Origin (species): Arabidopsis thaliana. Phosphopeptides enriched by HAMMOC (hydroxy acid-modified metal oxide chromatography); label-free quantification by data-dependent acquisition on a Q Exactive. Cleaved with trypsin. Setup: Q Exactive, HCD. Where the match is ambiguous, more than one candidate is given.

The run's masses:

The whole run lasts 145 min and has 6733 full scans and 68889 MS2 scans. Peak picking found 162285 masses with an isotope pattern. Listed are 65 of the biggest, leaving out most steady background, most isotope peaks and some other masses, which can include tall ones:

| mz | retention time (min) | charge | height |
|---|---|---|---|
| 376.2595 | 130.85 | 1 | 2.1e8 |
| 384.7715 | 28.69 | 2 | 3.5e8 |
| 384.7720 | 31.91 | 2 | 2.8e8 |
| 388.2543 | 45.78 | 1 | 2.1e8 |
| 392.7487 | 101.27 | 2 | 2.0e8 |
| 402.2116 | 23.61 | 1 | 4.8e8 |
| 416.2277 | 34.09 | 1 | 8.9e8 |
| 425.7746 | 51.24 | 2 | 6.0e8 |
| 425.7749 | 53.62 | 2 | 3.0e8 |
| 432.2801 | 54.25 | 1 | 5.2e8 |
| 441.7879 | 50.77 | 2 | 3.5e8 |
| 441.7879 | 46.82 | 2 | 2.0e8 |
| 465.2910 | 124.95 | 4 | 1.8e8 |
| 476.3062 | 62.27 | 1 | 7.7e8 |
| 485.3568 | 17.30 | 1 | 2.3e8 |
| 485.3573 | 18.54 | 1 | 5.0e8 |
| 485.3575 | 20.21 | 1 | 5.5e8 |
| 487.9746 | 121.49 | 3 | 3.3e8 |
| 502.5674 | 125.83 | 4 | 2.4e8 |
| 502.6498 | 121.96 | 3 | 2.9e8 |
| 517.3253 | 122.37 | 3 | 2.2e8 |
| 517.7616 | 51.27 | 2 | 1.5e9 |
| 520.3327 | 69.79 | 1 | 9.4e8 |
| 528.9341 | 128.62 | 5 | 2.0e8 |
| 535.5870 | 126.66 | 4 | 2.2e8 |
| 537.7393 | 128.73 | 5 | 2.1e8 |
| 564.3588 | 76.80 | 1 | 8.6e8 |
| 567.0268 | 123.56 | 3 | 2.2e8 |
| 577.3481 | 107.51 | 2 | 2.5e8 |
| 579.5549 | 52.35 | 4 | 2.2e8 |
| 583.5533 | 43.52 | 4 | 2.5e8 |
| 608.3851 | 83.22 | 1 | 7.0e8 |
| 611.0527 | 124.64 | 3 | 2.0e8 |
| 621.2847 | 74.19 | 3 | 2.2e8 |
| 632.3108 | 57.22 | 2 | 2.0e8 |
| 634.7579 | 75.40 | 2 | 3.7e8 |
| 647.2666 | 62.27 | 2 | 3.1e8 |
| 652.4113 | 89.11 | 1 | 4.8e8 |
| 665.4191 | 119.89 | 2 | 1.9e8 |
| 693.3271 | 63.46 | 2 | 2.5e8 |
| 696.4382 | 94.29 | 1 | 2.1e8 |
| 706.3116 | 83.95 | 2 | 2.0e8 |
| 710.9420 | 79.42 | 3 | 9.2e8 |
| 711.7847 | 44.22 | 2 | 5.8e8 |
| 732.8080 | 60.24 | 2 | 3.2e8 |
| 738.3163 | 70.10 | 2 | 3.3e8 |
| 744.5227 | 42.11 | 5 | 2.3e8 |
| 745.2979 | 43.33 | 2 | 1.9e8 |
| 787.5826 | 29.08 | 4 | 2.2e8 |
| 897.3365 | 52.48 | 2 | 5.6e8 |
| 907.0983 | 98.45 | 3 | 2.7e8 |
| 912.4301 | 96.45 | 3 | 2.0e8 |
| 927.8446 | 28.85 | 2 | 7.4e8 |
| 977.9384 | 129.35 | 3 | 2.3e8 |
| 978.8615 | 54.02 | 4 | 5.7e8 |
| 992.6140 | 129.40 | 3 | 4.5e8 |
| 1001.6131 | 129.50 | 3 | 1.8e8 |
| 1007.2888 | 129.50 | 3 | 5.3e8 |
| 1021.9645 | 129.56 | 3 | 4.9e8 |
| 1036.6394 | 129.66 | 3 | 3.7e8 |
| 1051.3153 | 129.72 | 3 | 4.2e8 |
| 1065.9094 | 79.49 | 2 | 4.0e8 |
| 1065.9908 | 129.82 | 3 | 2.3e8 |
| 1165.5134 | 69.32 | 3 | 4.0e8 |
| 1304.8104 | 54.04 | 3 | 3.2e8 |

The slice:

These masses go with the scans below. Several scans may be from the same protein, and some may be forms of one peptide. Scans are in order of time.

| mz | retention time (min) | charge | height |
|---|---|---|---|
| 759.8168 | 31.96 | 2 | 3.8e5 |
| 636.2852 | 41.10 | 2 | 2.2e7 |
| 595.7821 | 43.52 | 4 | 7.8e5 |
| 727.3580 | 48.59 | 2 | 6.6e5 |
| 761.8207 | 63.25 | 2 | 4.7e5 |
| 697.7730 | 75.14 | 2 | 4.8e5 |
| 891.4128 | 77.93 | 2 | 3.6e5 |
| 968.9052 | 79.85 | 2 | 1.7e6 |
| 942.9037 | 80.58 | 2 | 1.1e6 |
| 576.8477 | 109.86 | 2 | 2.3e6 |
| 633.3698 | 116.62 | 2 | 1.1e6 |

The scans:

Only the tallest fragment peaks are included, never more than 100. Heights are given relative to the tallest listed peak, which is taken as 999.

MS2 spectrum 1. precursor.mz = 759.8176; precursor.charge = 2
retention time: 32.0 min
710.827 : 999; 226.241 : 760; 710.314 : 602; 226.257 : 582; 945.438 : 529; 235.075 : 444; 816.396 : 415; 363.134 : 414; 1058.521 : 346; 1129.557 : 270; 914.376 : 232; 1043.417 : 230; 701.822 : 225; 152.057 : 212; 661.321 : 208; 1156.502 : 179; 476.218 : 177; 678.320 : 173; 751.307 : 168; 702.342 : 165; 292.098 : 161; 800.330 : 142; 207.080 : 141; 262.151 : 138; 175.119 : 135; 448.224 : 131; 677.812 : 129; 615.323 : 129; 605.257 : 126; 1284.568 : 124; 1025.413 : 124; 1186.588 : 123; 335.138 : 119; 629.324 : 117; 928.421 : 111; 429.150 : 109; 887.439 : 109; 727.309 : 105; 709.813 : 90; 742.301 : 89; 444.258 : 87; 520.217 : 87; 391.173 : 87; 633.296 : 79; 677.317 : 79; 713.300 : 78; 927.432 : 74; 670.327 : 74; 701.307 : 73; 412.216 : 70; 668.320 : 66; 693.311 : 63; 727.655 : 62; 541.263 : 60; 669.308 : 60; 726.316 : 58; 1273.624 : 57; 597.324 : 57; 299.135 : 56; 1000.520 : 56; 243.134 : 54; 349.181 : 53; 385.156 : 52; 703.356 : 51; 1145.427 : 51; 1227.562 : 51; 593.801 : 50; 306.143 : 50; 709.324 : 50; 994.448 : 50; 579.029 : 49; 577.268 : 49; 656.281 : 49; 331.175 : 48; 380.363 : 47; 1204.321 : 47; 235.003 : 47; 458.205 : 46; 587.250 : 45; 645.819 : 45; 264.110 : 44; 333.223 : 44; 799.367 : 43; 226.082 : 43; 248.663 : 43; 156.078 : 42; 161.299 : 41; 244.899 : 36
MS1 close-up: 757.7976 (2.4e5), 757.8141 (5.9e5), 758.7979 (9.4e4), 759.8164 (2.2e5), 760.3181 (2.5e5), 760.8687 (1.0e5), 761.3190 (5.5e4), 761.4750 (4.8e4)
First choice: M[Oxidation]SGALENSGNLS[Phospho]SR, probable, 95%; alternatively M[Oxidation]SGALENSGNLSS[Phospho]R, outside chance, 5%
Protein: Casein kinase 1-like protein 12 (CKL12, Q8VYK9)
Fragment matches under the best match:
ion	m/z
y1	175.119
a2	207.080
b2	235.075
internal-LE	243.134
y2	262.151
b3	292.098
b4-CH4SO	299.135
y3-H3PO4	331.175
a4	335.138
b4	363.134
b5-CH4SO	412.216
y3	429.150
y4-H3PO4	444.258
a5	448.224
b5-H2O	458.205
b5	476.218
b6-CH4SO	541.263
a6	577.268
b6-H2O	587.250
y12-H3PO4++	593.801
b6	605.257
y6-H3PO4	615.323
y5	656.281
parent-H3PO4++	710.827
y6	713.300
parent-NH3++	751.307
y7	800.330
y8-H3PO4	816.396
y8	914.376
y9-H3PO4	945.438
y9-H2O	1025.413
y9	1043.417
y10-H3PO4	1058.521
y11-H3PO4	1129.557
y10	1156.502
y12-H3PO4	1186.588
y13-H3PO4	1273.624
y12	1284.568

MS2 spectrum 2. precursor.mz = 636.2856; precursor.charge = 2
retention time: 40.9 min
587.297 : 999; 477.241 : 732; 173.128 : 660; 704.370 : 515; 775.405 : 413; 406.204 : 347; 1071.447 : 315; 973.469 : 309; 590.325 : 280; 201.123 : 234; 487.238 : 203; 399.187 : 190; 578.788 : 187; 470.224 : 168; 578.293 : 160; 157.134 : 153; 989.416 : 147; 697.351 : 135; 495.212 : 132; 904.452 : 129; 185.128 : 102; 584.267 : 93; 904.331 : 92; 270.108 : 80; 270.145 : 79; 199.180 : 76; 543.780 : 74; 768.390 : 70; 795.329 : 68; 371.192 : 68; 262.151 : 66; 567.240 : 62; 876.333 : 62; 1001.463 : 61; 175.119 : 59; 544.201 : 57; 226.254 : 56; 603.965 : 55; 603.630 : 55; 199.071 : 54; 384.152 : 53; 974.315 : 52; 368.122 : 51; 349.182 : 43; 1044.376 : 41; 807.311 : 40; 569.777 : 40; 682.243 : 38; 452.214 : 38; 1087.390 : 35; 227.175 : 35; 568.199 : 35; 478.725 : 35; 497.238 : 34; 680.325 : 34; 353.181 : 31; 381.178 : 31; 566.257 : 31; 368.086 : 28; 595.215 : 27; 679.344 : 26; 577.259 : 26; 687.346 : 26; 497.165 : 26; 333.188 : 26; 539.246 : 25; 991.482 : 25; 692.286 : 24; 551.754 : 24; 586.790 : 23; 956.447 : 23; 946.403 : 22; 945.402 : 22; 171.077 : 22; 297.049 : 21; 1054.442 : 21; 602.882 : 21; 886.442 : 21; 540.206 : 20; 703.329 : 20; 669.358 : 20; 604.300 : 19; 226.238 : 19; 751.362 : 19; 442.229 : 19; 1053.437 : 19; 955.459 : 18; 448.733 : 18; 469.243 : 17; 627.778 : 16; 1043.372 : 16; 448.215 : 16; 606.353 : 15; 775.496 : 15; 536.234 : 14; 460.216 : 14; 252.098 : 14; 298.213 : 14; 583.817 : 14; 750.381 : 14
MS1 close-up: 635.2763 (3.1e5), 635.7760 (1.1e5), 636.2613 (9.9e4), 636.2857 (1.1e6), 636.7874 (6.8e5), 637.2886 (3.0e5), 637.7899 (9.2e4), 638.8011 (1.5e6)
First choice: SIS[Phospho]EANIAGSSR, secure, 99%
Protein: Potassium transporter 3 (POT3, Q9FE38)
Fragment matches:
ion	m/z
internal-IA-CO	157.134
a2	173.128
y1	175.119
internal-IA	185.128
b2	201.123
y2	262.151
b3-H3PO4	270.145
internal-S[Phospho]E	297.049
y3	349.182
internal-S[Phospho]EA	368.086
b3	368.122
b4-H3PO4	399.187
y4	406.204
y5-NH3	460.216
b5-H3PO4	470.224
y5	477.241
y10-H3PO4++	487.238
b4	497.165
a5	540.206
y11-H3PO4++	543.780
b5	568.199
b6-H3PO4	584.267
parent-H3PO4++	587.297
y6	590.325
b6	682.243
y7-NH3	687.346
b7-H3PO4	697.351
y7	704.370
b8-H3PO4	768.390
y8	775.405
b7	795.329
y9-H2O	886.442
y9	904.452
y10-H3PO4	973.469
y10-H2O	1053.437
y10-H2O 13C	1054.442
y10	1071.447

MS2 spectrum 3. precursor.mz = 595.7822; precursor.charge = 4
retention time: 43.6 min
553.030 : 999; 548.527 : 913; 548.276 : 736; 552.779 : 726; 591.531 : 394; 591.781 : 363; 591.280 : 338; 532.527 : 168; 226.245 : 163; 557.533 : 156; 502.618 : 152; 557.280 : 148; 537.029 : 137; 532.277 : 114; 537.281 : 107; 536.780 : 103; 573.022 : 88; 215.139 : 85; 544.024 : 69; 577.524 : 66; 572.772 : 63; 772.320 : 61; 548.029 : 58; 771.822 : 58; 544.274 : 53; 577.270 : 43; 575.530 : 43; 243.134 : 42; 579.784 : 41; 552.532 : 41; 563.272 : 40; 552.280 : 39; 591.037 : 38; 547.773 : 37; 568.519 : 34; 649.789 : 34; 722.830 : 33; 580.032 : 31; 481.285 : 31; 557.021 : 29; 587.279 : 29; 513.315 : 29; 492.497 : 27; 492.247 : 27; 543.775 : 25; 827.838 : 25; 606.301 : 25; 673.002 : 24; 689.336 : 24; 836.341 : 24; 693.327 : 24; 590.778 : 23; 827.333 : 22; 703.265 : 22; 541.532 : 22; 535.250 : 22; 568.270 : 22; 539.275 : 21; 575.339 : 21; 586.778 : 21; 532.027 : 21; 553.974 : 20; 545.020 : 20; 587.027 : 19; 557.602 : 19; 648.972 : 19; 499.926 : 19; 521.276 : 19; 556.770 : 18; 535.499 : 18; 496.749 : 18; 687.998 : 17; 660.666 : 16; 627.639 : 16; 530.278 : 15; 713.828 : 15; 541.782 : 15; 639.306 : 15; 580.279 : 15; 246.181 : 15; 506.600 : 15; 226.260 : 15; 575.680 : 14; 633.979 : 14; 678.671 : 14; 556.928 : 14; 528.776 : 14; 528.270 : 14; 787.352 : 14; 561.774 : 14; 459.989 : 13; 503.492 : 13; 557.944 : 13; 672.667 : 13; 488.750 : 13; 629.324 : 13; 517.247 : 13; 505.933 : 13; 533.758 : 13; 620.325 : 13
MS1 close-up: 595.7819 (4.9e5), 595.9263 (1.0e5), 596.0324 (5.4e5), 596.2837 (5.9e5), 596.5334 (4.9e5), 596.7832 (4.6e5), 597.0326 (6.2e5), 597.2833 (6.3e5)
First choice: no confident match

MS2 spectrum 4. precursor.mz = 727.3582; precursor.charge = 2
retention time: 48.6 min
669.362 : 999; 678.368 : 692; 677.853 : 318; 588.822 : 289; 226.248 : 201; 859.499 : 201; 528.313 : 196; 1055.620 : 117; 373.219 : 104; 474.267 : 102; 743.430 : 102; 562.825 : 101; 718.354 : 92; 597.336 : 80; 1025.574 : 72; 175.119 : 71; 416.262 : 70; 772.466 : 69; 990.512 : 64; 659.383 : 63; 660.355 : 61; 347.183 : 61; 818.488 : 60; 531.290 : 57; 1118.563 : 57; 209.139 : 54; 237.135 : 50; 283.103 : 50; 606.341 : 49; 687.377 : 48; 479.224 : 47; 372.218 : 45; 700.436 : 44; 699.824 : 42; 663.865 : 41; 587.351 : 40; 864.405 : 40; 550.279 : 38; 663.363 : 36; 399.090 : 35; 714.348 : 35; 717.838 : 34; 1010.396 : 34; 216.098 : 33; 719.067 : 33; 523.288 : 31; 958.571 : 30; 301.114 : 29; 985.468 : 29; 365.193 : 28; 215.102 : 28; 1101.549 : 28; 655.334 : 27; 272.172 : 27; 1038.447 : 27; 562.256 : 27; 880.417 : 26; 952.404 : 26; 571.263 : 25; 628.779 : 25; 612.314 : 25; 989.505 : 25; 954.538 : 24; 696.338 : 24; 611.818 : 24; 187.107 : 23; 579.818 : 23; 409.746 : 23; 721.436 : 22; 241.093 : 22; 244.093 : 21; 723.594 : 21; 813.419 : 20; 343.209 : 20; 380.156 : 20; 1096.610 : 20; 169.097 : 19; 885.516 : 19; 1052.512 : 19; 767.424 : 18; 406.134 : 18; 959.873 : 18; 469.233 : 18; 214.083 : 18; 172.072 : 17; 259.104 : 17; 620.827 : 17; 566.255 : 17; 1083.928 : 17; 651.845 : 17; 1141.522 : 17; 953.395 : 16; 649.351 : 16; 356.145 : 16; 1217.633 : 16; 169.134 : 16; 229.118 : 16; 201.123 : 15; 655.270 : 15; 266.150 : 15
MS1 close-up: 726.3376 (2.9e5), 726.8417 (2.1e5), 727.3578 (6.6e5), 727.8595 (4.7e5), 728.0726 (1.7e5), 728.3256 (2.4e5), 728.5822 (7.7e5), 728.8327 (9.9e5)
First choice: SGSS[Phospho]PVSLKDQLR, secure, 99%
Protein: Golgin candidate 2 (GC2, B0F9L7)
Fragment matches:
ion	m/z
y1	175.119
b3-H2O	214.083
b4-H3PO4	301.114
b4	399.090
y3	416.262
y9++	528.313
y4	531.290
y10-H3PO4++	562.825
y11-H3PO4++	606.341
y10++	611.818
y10++ 13C	612.314
y11++	655.334
y5	659.383
parent-H3PO4++	678.368
parent-H2O++	718.354
y6	772.466
y7	859.499
y8	958.571
b10	1038.447
y9	1055.620

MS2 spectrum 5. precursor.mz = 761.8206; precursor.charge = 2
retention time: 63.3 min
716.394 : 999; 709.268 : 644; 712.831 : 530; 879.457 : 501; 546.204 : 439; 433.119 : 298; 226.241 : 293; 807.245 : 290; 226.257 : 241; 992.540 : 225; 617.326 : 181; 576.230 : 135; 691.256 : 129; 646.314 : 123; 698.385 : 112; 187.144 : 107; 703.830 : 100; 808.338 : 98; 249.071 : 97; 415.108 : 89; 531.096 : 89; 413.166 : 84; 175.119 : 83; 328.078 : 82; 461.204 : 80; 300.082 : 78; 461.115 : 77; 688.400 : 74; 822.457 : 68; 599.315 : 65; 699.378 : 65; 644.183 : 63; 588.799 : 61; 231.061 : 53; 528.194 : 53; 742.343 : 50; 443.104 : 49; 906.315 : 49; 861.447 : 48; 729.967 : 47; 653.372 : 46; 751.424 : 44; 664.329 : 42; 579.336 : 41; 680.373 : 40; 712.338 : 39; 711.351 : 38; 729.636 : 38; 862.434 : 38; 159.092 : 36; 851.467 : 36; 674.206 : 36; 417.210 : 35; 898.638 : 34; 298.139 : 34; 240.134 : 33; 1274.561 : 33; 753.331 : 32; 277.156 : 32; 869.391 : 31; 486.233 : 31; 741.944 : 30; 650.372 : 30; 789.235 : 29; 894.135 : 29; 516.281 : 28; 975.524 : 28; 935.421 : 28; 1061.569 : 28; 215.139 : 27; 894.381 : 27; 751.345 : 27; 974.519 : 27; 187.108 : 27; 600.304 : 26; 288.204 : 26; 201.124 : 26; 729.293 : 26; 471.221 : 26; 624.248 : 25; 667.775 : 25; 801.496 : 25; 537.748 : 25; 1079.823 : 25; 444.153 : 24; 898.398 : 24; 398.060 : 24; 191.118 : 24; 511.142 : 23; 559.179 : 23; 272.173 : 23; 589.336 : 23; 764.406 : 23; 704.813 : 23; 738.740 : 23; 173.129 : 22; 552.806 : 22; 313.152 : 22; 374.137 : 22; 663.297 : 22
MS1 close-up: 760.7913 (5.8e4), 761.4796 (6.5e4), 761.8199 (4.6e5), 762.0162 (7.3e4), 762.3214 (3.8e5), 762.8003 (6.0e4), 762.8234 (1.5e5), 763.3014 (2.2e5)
First choice: KSNSSLVYLS[Phospho]DDD, secure, 99%
Protein: hypothetical protein (AT9943_LOCUS7904, A0A7G2EBQ8)
Fragment matches:
ion	m/z
internal-SL-CO	173.129
internal-SL	201.124
y2-H2O	231.061
y2	249.071
internal-YL	277.156
b3-NH3	313.152
internal-S[Phospho]DD	398.060
b4	417.210
y4-H3PO4	433.119
internal-YLS[Phospho]	444.153
b5-H2O	486.233
internal-LS[Phospho]DD	511.142
y4	531.096
y5-H3PO4	546.204
internal-YLS[Phospho]D	559.179
b11-H3PO4++	588.799
b6-H2O	599.315
b6-NH3	600.304
b6	617.326
y5	644.183
b12-H3PO4++	646.314
a7	688.400
b7-H2O	698.385
y6-H3PO4	709.268
parent-H3PO4++	712.831
b7	716.394
y6-H2O	789.235
y6	807.245
y7-H3PO4	808.338
a8	851.467
b8-H2O	861.447
b8-NH3	862.434
b8	879.457
y7	906.315
b9-NH3	975.524
b9	992.540
b10-H3PO4	1061.569
b11	1274.561

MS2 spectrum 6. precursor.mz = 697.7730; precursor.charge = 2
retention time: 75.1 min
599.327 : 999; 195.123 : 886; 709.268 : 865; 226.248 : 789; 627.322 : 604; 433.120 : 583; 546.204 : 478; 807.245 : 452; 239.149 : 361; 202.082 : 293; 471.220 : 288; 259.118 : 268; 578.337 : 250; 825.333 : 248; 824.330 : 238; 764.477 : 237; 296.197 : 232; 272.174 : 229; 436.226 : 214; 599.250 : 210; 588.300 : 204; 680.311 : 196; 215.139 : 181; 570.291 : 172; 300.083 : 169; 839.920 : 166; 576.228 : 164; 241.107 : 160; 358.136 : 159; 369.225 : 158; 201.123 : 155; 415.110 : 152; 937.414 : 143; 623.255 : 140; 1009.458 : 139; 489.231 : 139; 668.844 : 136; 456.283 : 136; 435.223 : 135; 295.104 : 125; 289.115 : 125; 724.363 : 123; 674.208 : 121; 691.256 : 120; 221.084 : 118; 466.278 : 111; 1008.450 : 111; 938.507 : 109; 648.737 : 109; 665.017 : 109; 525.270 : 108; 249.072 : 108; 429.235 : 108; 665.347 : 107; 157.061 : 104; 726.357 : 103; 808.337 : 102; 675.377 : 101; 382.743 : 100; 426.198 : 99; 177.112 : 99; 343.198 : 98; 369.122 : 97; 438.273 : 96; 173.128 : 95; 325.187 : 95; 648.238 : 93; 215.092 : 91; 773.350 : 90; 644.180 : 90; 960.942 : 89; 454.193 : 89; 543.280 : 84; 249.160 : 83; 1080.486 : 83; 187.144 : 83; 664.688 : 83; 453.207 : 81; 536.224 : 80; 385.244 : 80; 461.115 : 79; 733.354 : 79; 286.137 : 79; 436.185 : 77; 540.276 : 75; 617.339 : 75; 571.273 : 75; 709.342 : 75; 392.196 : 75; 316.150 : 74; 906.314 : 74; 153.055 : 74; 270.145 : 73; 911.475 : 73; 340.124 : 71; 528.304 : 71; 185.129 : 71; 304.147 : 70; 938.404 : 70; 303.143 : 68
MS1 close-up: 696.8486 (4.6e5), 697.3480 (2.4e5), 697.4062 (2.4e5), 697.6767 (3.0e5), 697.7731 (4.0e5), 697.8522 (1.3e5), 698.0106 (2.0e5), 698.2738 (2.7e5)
Against scan 5, this peptide measures about 128.10 Da lighter. Shared peaks include scan 5's y2, y5, y6 and y7. Shifted by that mass: that scan's b4 to 289.115 (b3 here), b6 to 489.231 (b5 here), b7 to 588.300 (b6 here).
First choice: SNSSLVYLS[Phospho]DDD, secure, 99%
Protein: hypothetical protein (AT9943_LOCUS7904, A0A7G2EBQ8)
Fragment matches:
ion	m/z
b2	202.082
y2	249.072
b3	289.115
b4-H2O	358.136
y4-H3PO4	433.120
b5-H2O	471.220
b5	489.231
y5-H3PO4	546.204
b6-H2O	570.291
b6-NH3	571.273
b6	588.300
y5	644.180
y6-H3PO4	709.268
b7-H2O	733.354
y6	807.245
y7-H3PO4	808.337
y7	906.314
y9-H3PO4	1008.450
y9-H3PO4 13C	1009.458

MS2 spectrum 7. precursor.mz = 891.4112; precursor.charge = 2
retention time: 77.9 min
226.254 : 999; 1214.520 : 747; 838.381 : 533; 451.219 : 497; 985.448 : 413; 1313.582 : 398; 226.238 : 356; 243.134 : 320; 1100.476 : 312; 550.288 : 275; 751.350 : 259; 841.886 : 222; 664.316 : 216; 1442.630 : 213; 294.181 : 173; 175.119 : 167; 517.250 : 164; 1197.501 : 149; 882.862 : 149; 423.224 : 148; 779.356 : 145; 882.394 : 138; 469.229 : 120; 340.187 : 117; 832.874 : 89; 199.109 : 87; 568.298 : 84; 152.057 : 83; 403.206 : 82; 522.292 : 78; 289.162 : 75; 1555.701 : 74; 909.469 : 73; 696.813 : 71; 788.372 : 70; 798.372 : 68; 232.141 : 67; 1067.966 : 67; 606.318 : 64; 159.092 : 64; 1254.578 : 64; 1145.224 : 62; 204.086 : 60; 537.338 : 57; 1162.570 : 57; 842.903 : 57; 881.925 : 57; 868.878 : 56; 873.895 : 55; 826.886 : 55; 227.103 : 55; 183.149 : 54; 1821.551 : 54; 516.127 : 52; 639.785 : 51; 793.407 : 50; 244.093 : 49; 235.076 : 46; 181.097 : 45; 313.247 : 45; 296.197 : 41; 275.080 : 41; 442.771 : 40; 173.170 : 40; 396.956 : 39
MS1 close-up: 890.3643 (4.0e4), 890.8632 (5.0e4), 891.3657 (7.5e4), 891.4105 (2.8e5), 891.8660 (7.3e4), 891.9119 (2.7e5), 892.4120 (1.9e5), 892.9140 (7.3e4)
First choice: EPLEVNDFSSFNNNR, secure, 99%
Protein: Uncharacterized protein (At3g45630, A0A654FD35)
Fragment matches:
ion	m/z
y1	175.119
a2	199.109
b2	227.103
internal-LE	243.134
y2	289.162
b3	340.187
y3	403.206
b4-H2O	451.219
b4	469.229
y4	517.250
b5-H2O	550.288
b5	568.298
y5	664.316
y6	751.350
b7-H2O	779.356
y14++	826.886
y7	838.381
y8	985.448
y9	1100.476
y10-NH3	1197.501
y10	1214.520
y11	1313.582
y12	1442.630
y13	1555.701

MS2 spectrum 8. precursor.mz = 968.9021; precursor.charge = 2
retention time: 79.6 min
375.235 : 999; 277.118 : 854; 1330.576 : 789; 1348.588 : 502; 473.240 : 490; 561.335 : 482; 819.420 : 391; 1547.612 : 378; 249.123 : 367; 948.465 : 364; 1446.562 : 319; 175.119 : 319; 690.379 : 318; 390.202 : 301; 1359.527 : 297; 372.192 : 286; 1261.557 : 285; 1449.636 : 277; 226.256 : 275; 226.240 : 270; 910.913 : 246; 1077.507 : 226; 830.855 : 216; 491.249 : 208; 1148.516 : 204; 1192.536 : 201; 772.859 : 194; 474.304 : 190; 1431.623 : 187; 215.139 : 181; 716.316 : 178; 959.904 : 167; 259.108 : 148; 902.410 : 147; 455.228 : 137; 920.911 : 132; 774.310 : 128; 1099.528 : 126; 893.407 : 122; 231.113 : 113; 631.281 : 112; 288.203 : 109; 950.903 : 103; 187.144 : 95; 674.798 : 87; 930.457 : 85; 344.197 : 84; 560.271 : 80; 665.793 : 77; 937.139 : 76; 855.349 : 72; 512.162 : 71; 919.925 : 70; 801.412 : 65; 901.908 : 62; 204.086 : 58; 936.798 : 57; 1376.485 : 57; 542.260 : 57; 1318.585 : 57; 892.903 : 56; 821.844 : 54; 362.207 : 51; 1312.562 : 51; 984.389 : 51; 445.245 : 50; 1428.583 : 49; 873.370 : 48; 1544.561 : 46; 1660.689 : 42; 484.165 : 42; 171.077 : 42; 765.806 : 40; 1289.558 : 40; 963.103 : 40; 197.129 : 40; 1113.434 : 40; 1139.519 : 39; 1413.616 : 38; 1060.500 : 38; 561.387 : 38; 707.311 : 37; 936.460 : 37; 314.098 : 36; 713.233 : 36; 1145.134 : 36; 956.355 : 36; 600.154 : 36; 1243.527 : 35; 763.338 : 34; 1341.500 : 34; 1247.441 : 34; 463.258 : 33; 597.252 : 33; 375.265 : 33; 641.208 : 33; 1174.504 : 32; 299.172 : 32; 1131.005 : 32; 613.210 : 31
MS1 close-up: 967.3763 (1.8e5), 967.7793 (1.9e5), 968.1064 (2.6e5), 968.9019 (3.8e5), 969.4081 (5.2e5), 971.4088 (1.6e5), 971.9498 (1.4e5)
First choice: EFLTSS[Phospho]DEEEESVSIR, probable, 90%
Protein: tRNA (carboxymethyluridine(34)-5-O)-methyltransferase (TRM9, Q94A09)
Fragment matches:
ion	m/z
y1	175.119
internal-LT-CO	187.144
internal-LT-H2O	197.129
internal-LT	215.139
a2	249.123
b2-H2O	259.108
b2	277.118
y2	288.203
a3	362.207
b3-H2O	372.192
y3	375.235
b3	390.202
a4	463.258
b4-H2O	473.240
y4	474.304
b4	491.249
b5-H2O	560.271
y5	561.335
y11-H3PO4++	631.281
y12-H3PO4++	674.798
y6	690.379
y13++	774.310
y7-H2O	801.412
y7	819.420
y14-H2O++	821.844
y14++	830.855
parent-H3PO4++	919.925
y8-H2O	930.457
y8	948.465
parent-H2O++	959.904
y9	1077.507
y10	1192.536
b10	1247.441
y11-H3PO4	1261.557
y12-H3PO4	1348.588
y11	1359.527
b11	1376.485
y12	1446.562
y13-H3PO4	1449.636
b13-H2O	1544.561
y13	1547.612
y14	1660.689

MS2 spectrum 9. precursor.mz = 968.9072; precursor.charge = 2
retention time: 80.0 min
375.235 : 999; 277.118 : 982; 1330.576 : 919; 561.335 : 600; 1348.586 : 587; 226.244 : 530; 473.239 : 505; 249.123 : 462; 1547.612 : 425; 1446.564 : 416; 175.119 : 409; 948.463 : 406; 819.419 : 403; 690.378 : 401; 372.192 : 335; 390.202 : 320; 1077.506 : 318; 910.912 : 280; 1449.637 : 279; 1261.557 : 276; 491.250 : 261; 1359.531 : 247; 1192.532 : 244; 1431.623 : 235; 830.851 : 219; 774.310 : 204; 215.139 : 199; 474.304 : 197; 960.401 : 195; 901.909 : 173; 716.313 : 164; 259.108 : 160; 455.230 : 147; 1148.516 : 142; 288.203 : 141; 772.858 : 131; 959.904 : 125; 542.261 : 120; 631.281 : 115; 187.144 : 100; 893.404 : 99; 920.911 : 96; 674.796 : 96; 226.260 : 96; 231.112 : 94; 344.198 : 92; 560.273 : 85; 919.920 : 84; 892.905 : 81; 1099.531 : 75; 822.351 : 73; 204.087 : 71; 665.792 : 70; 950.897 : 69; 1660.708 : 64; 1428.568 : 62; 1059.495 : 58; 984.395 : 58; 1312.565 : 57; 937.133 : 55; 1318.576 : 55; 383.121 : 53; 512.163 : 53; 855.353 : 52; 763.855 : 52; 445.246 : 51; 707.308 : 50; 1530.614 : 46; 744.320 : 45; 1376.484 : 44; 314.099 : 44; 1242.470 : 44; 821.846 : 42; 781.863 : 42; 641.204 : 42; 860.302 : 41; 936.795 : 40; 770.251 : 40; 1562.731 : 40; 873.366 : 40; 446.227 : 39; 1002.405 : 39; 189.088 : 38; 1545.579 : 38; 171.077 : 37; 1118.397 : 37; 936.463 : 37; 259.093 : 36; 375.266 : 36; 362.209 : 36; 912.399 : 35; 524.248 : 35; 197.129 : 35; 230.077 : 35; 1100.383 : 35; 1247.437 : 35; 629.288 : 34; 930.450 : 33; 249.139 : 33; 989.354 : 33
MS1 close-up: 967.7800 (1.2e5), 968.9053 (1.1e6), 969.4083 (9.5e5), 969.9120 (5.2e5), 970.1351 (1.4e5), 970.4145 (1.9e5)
The same precursor as scan 8 and at about the same time. Shared peaks include scan 8's y9, y10, y11, y12, y13, y13++, y14 and y14++.
First choice: EFLTSS[Phospho]DEEEESVSIR, secure, 99%
Protein: tRNA (carboxymethyluridine(34)-5-O)-methyltransferase (TRM9, Q94A09)
Fragment matches:
ion	m/z
internal-TS-H2O	171.077
y1	175.119
internal-LT-CO	187.144
internal-TS	189.088
internal-LT-H2O	197.129
internal-LT	215.139
a2	249.123
internal-EE	259.093
b2-H2O	259.108
b2	277.118
y2	288.203
a3	362.209
b3-H2O	372.192
y3	375.235
b3	390.202
b4-H2O	473.239
y4	474.304
b4	491.250
b5-H2O	560.273
y5	561.335
y11-H3PO4++	631.281
y12-H3PO4++	674.796
y6	690.378
y13++	774.310
y14-H3PO4++	781.863
y7	819.419
y14-H2O++	821.846
y14-H2O++ 13C	822.351
y14++	830.851
b7	860.302
parent-H3PO4++	919.920
y8-H2O	930.450
y8	948.463
parent-H2O++	959.904
parent-NH3++	960.401
b8	989.354
y9-H2O	1059.495
y9	1077.506
b9-H2O	1100.383
b9	1118.397
y10	1192.532
b10	1247.437
y11-H3PO4	1261.557
y12-H3PO4	1348.586
y11	1359.531
b11	1376.484
y12	1446.564
y13-H3PO4	1449.637
y13	1547.612
y14-H3PO4	1562.731
y14	1660.708

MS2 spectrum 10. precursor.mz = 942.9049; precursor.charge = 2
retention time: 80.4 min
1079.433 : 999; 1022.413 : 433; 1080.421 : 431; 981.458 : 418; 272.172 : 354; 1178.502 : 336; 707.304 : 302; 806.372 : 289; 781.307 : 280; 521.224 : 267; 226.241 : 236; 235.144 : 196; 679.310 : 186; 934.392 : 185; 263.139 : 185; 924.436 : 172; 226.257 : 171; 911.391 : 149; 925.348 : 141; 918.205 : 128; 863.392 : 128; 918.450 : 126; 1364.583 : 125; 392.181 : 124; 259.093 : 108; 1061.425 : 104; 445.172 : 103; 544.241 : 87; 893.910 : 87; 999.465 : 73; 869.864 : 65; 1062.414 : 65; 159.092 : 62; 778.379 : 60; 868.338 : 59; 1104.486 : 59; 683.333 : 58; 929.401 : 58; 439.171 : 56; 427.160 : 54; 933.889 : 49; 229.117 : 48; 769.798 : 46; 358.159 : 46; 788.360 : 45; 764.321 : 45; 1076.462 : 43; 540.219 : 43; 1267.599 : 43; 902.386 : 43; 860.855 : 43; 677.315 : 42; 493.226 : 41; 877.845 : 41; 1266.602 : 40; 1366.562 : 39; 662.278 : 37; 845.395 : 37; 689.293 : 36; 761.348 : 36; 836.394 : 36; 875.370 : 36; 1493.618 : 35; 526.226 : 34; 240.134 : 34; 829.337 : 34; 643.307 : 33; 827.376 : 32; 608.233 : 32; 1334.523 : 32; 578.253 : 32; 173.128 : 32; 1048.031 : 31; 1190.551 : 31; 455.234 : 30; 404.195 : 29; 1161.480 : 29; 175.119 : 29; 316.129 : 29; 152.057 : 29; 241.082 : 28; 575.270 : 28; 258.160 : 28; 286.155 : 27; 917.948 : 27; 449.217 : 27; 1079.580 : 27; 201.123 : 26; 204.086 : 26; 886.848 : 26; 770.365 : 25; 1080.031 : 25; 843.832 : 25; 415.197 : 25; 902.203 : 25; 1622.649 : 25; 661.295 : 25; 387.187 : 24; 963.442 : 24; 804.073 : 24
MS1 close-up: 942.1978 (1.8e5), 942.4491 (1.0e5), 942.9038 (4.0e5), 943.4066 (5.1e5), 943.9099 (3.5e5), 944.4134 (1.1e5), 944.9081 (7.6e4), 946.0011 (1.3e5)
First choice: YVEEWVGPGSPMNS[Phospho]PR, secure, 99%
Protein: tRNA (carboxymethyluridine(34)-5-O)-methyltransferase (TRM9, Q94A09)
Fragment matches:
ion	m/z
imm W	159.092
y1	175.119
internal-VE-CO	201.123
internal-VE	229.117
a2	235.144
internal-EE-H2O	241.082
internal-WV-CO	258.160
internal-EE	259.093
b2	263.139
y2	272.172
internal-WV	286.155
internal-EW	316.129
internal-VEE	358.159
b3	392.181
internal-EWV	415.197
internal-EEW-H2O	427.160
y3	439.171
internal-EEW	445.172
y4-H3PO4	455.234
a4	493.226
b4	521.224
y10++	540.219
internal-VEEW	544.241
a5	679.310
y6-H3PO4	683.333
b5-H2O	689.293
b5	707.304
y7-H3PO4	770.365
a6	778.379
y6	781.307
b6-H2O	788.360
b6	806.372
y8-H3PO4	827.376
b7	863.392
y7	868.338
parent-H3PO4++	893.910
y9-H3PO4	924.436
parent-H2O++	933.889
parent-NH3++	934.392
y10-H3PO4	981.458
b9-H2O	999.465
y9	1022.413
y10-H2O	1061.425
y10-NH3	1062.414
y10	1079.433
y11-NH3	1161.480
y11	1178.502
y12-H3PO4	1266.602
y12-H3PO4 13C	1267.599
y12	1364.583
y13	1493.618

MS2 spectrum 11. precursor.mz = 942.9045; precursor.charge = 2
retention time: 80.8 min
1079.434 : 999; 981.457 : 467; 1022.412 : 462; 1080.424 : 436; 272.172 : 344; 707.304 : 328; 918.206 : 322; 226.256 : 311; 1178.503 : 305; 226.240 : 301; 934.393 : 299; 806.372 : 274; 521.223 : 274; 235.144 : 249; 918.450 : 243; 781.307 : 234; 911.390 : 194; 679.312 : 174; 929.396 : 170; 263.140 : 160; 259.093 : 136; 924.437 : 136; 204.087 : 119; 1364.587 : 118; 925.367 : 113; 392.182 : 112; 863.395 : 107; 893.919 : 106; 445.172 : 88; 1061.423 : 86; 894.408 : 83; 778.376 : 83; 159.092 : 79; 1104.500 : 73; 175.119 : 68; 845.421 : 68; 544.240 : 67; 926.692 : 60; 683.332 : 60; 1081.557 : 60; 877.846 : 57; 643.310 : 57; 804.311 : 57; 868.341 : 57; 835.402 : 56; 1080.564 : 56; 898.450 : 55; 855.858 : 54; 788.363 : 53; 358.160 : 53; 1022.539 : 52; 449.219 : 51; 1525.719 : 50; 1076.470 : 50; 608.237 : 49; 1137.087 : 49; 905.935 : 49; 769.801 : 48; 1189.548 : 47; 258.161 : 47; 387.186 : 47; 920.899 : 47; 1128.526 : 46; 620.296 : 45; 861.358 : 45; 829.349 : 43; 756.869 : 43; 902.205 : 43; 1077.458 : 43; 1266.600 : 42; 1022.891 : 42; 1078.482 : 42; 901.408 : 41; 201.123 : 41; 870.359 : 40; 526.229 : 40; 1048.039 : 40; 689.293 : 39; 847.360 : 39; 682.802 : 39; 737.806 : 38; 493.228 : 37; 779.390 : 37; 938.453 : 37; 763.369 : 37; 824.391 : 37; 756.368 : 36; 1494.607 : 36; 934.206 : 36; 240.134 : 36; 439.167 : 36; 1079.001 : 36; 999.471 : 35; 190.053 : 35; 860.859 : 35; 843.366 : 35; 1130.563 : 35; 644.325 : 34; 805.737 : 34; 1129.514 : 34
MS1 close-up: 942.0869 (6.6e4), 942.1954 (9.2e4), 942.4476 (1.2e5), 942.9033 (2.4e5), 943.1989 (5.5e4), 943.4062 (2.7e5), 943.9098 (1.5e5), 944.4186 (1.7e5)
Same precursor as scan 10 and at about the same time. The peaks in common include that scan's y2, y3, y6, y7, y9, y10, y11 and y12.
First choice: YVEEWVGPGSPMNS[Phospho]PR, secure, 99%
Protein: tRNA (carboxymethyluridine(34)-5-O)-methyltransferase (TRM9, Q94A09)
Fragment matches:
ion	m/z
imm W	159.092
y1	175.119
a2	235.144
internal-EE	259.093
b2	263.140
y2	272.172
internal-VEE	358.160
b3	392.182
y3	439.167
internal-EEW	445.172
a4	493.228
b4	521.223
internal-VEEW	544.240
a5	679.312
y12++	682.802
y6-H3PO4	683.332
b5-H2O	689.293
b5	707.304
a6	778.376
y6	781.307
b6-H2O	788.363
b6	806.372
a7	835.402
b7	863.395
y7	868.341
parent-H3PO4++	893.919
y9-H3PO4	924.437
y8	925.367
parent-NH3++	934.393
y10-H3PO4	981.457
y9	1022.412
y10-H2O	1061.423
y10	1079.434
b10	1104.500
y11	1178.503
y12-H3PO4	1266.600
y12	1364.587

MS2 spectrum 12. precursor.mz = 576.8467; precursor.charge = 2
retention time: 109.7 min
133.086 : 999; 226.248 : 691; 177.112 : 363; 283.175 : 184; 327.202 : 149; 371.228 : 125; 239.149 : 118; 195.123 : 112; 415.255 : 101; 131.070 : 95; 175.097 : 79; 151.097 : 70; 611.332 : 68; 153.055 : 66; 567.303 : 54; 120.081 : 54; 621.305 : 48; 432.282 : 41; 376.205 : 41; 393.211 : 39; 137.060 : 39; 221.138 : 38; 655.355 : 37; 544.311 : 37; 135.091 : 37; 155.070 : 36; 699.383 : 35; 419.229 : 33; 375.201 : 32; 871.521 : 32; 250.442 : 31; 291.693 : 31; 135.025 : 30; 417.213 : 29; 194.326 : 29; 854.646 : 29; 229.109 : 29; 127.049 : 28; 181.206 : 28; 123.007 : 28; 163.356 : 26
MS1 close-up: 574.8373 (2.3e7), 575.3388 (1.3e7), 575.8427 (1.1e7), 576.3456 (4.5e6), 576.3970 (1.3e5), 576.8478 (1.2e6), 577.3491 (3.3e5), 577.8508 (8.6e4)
First choice: no confident match

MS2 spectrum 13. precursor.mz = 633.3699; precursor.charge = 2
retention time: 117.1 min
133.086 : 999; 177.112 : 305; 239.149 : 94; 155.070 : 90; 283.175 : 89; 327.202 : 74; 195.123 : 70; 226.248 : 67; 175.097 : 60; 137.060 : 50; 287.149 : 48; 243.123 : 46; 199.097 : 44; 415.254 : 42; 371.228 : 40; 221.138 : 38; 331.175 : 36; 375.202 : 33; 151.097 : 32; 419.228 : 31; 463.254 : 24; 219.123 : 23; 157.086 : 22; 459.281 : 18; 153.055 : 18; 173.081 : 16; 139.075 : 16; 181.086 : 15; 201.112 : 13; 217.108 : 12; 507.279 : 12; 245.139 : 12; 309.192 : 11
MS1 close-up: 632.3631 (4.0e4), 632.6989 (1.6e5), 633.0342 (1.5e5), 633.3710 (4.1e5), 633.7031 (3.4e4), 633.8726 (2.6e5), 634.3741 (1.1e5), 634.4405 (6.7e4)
First choice: no peptide assigned

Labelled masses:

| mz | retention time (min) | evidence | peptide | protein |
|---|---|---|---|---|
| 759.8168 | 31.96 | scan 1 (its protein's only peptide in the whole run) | M[Oxidation]SGALENSGNLS[Phospho]SR (site uncertain) | CKL12 (rests on one peptide) |
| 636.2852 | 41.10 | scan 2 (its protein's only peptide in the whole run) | SIS[Phospho]EANIAGSSR | POT3 (rests on one peptide) |
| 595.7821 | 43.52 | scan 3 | unlabelled | - |
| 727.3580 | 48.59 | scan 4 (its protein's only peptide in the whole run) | SGSS[Phospho]PVSLKDQLR | GC2 (rests on one peptide) |
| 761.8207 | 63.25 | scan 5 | KSNSSLVYLS[Phospho]DDD | hypothetical protein (A0A7G2EBQ8) |
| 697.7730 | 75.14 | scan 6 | SNSSLVYLS[Phospho]DDD | hypothetical protein (A0A7G2EBQ8) |
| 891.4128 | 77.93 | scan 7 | EPLEVNDFSSFNNNR | Uncharacterized protein (A0A654FD35) |
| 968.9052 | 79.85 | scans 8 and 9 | EFLTSS[Phospho]DEEEESVSIR | TRM9 |
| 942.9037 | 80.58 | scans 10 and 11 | YVEEWVGPGSPMNS[Phospho]PR | TRM9 |
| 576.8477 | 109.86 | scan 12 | unlabelled | - |
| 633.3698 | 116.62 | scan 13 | unlabelled | - |

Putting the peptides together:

- Scans 5 and 6: 2 peptides of hypothetical protein (AT9943_LOCUS7904, A0A7G2EBQ8). These scans cover residues 648-660 of its 660 residues.
- Scans 8, 9, 10 and 11: 2 peptides of tRNA (carboxymethyluridine(34)-5-O)-methyltransferase (TRM9, Q94A09). These scans cover residues 40-55 and 225-240 of its 404 residues.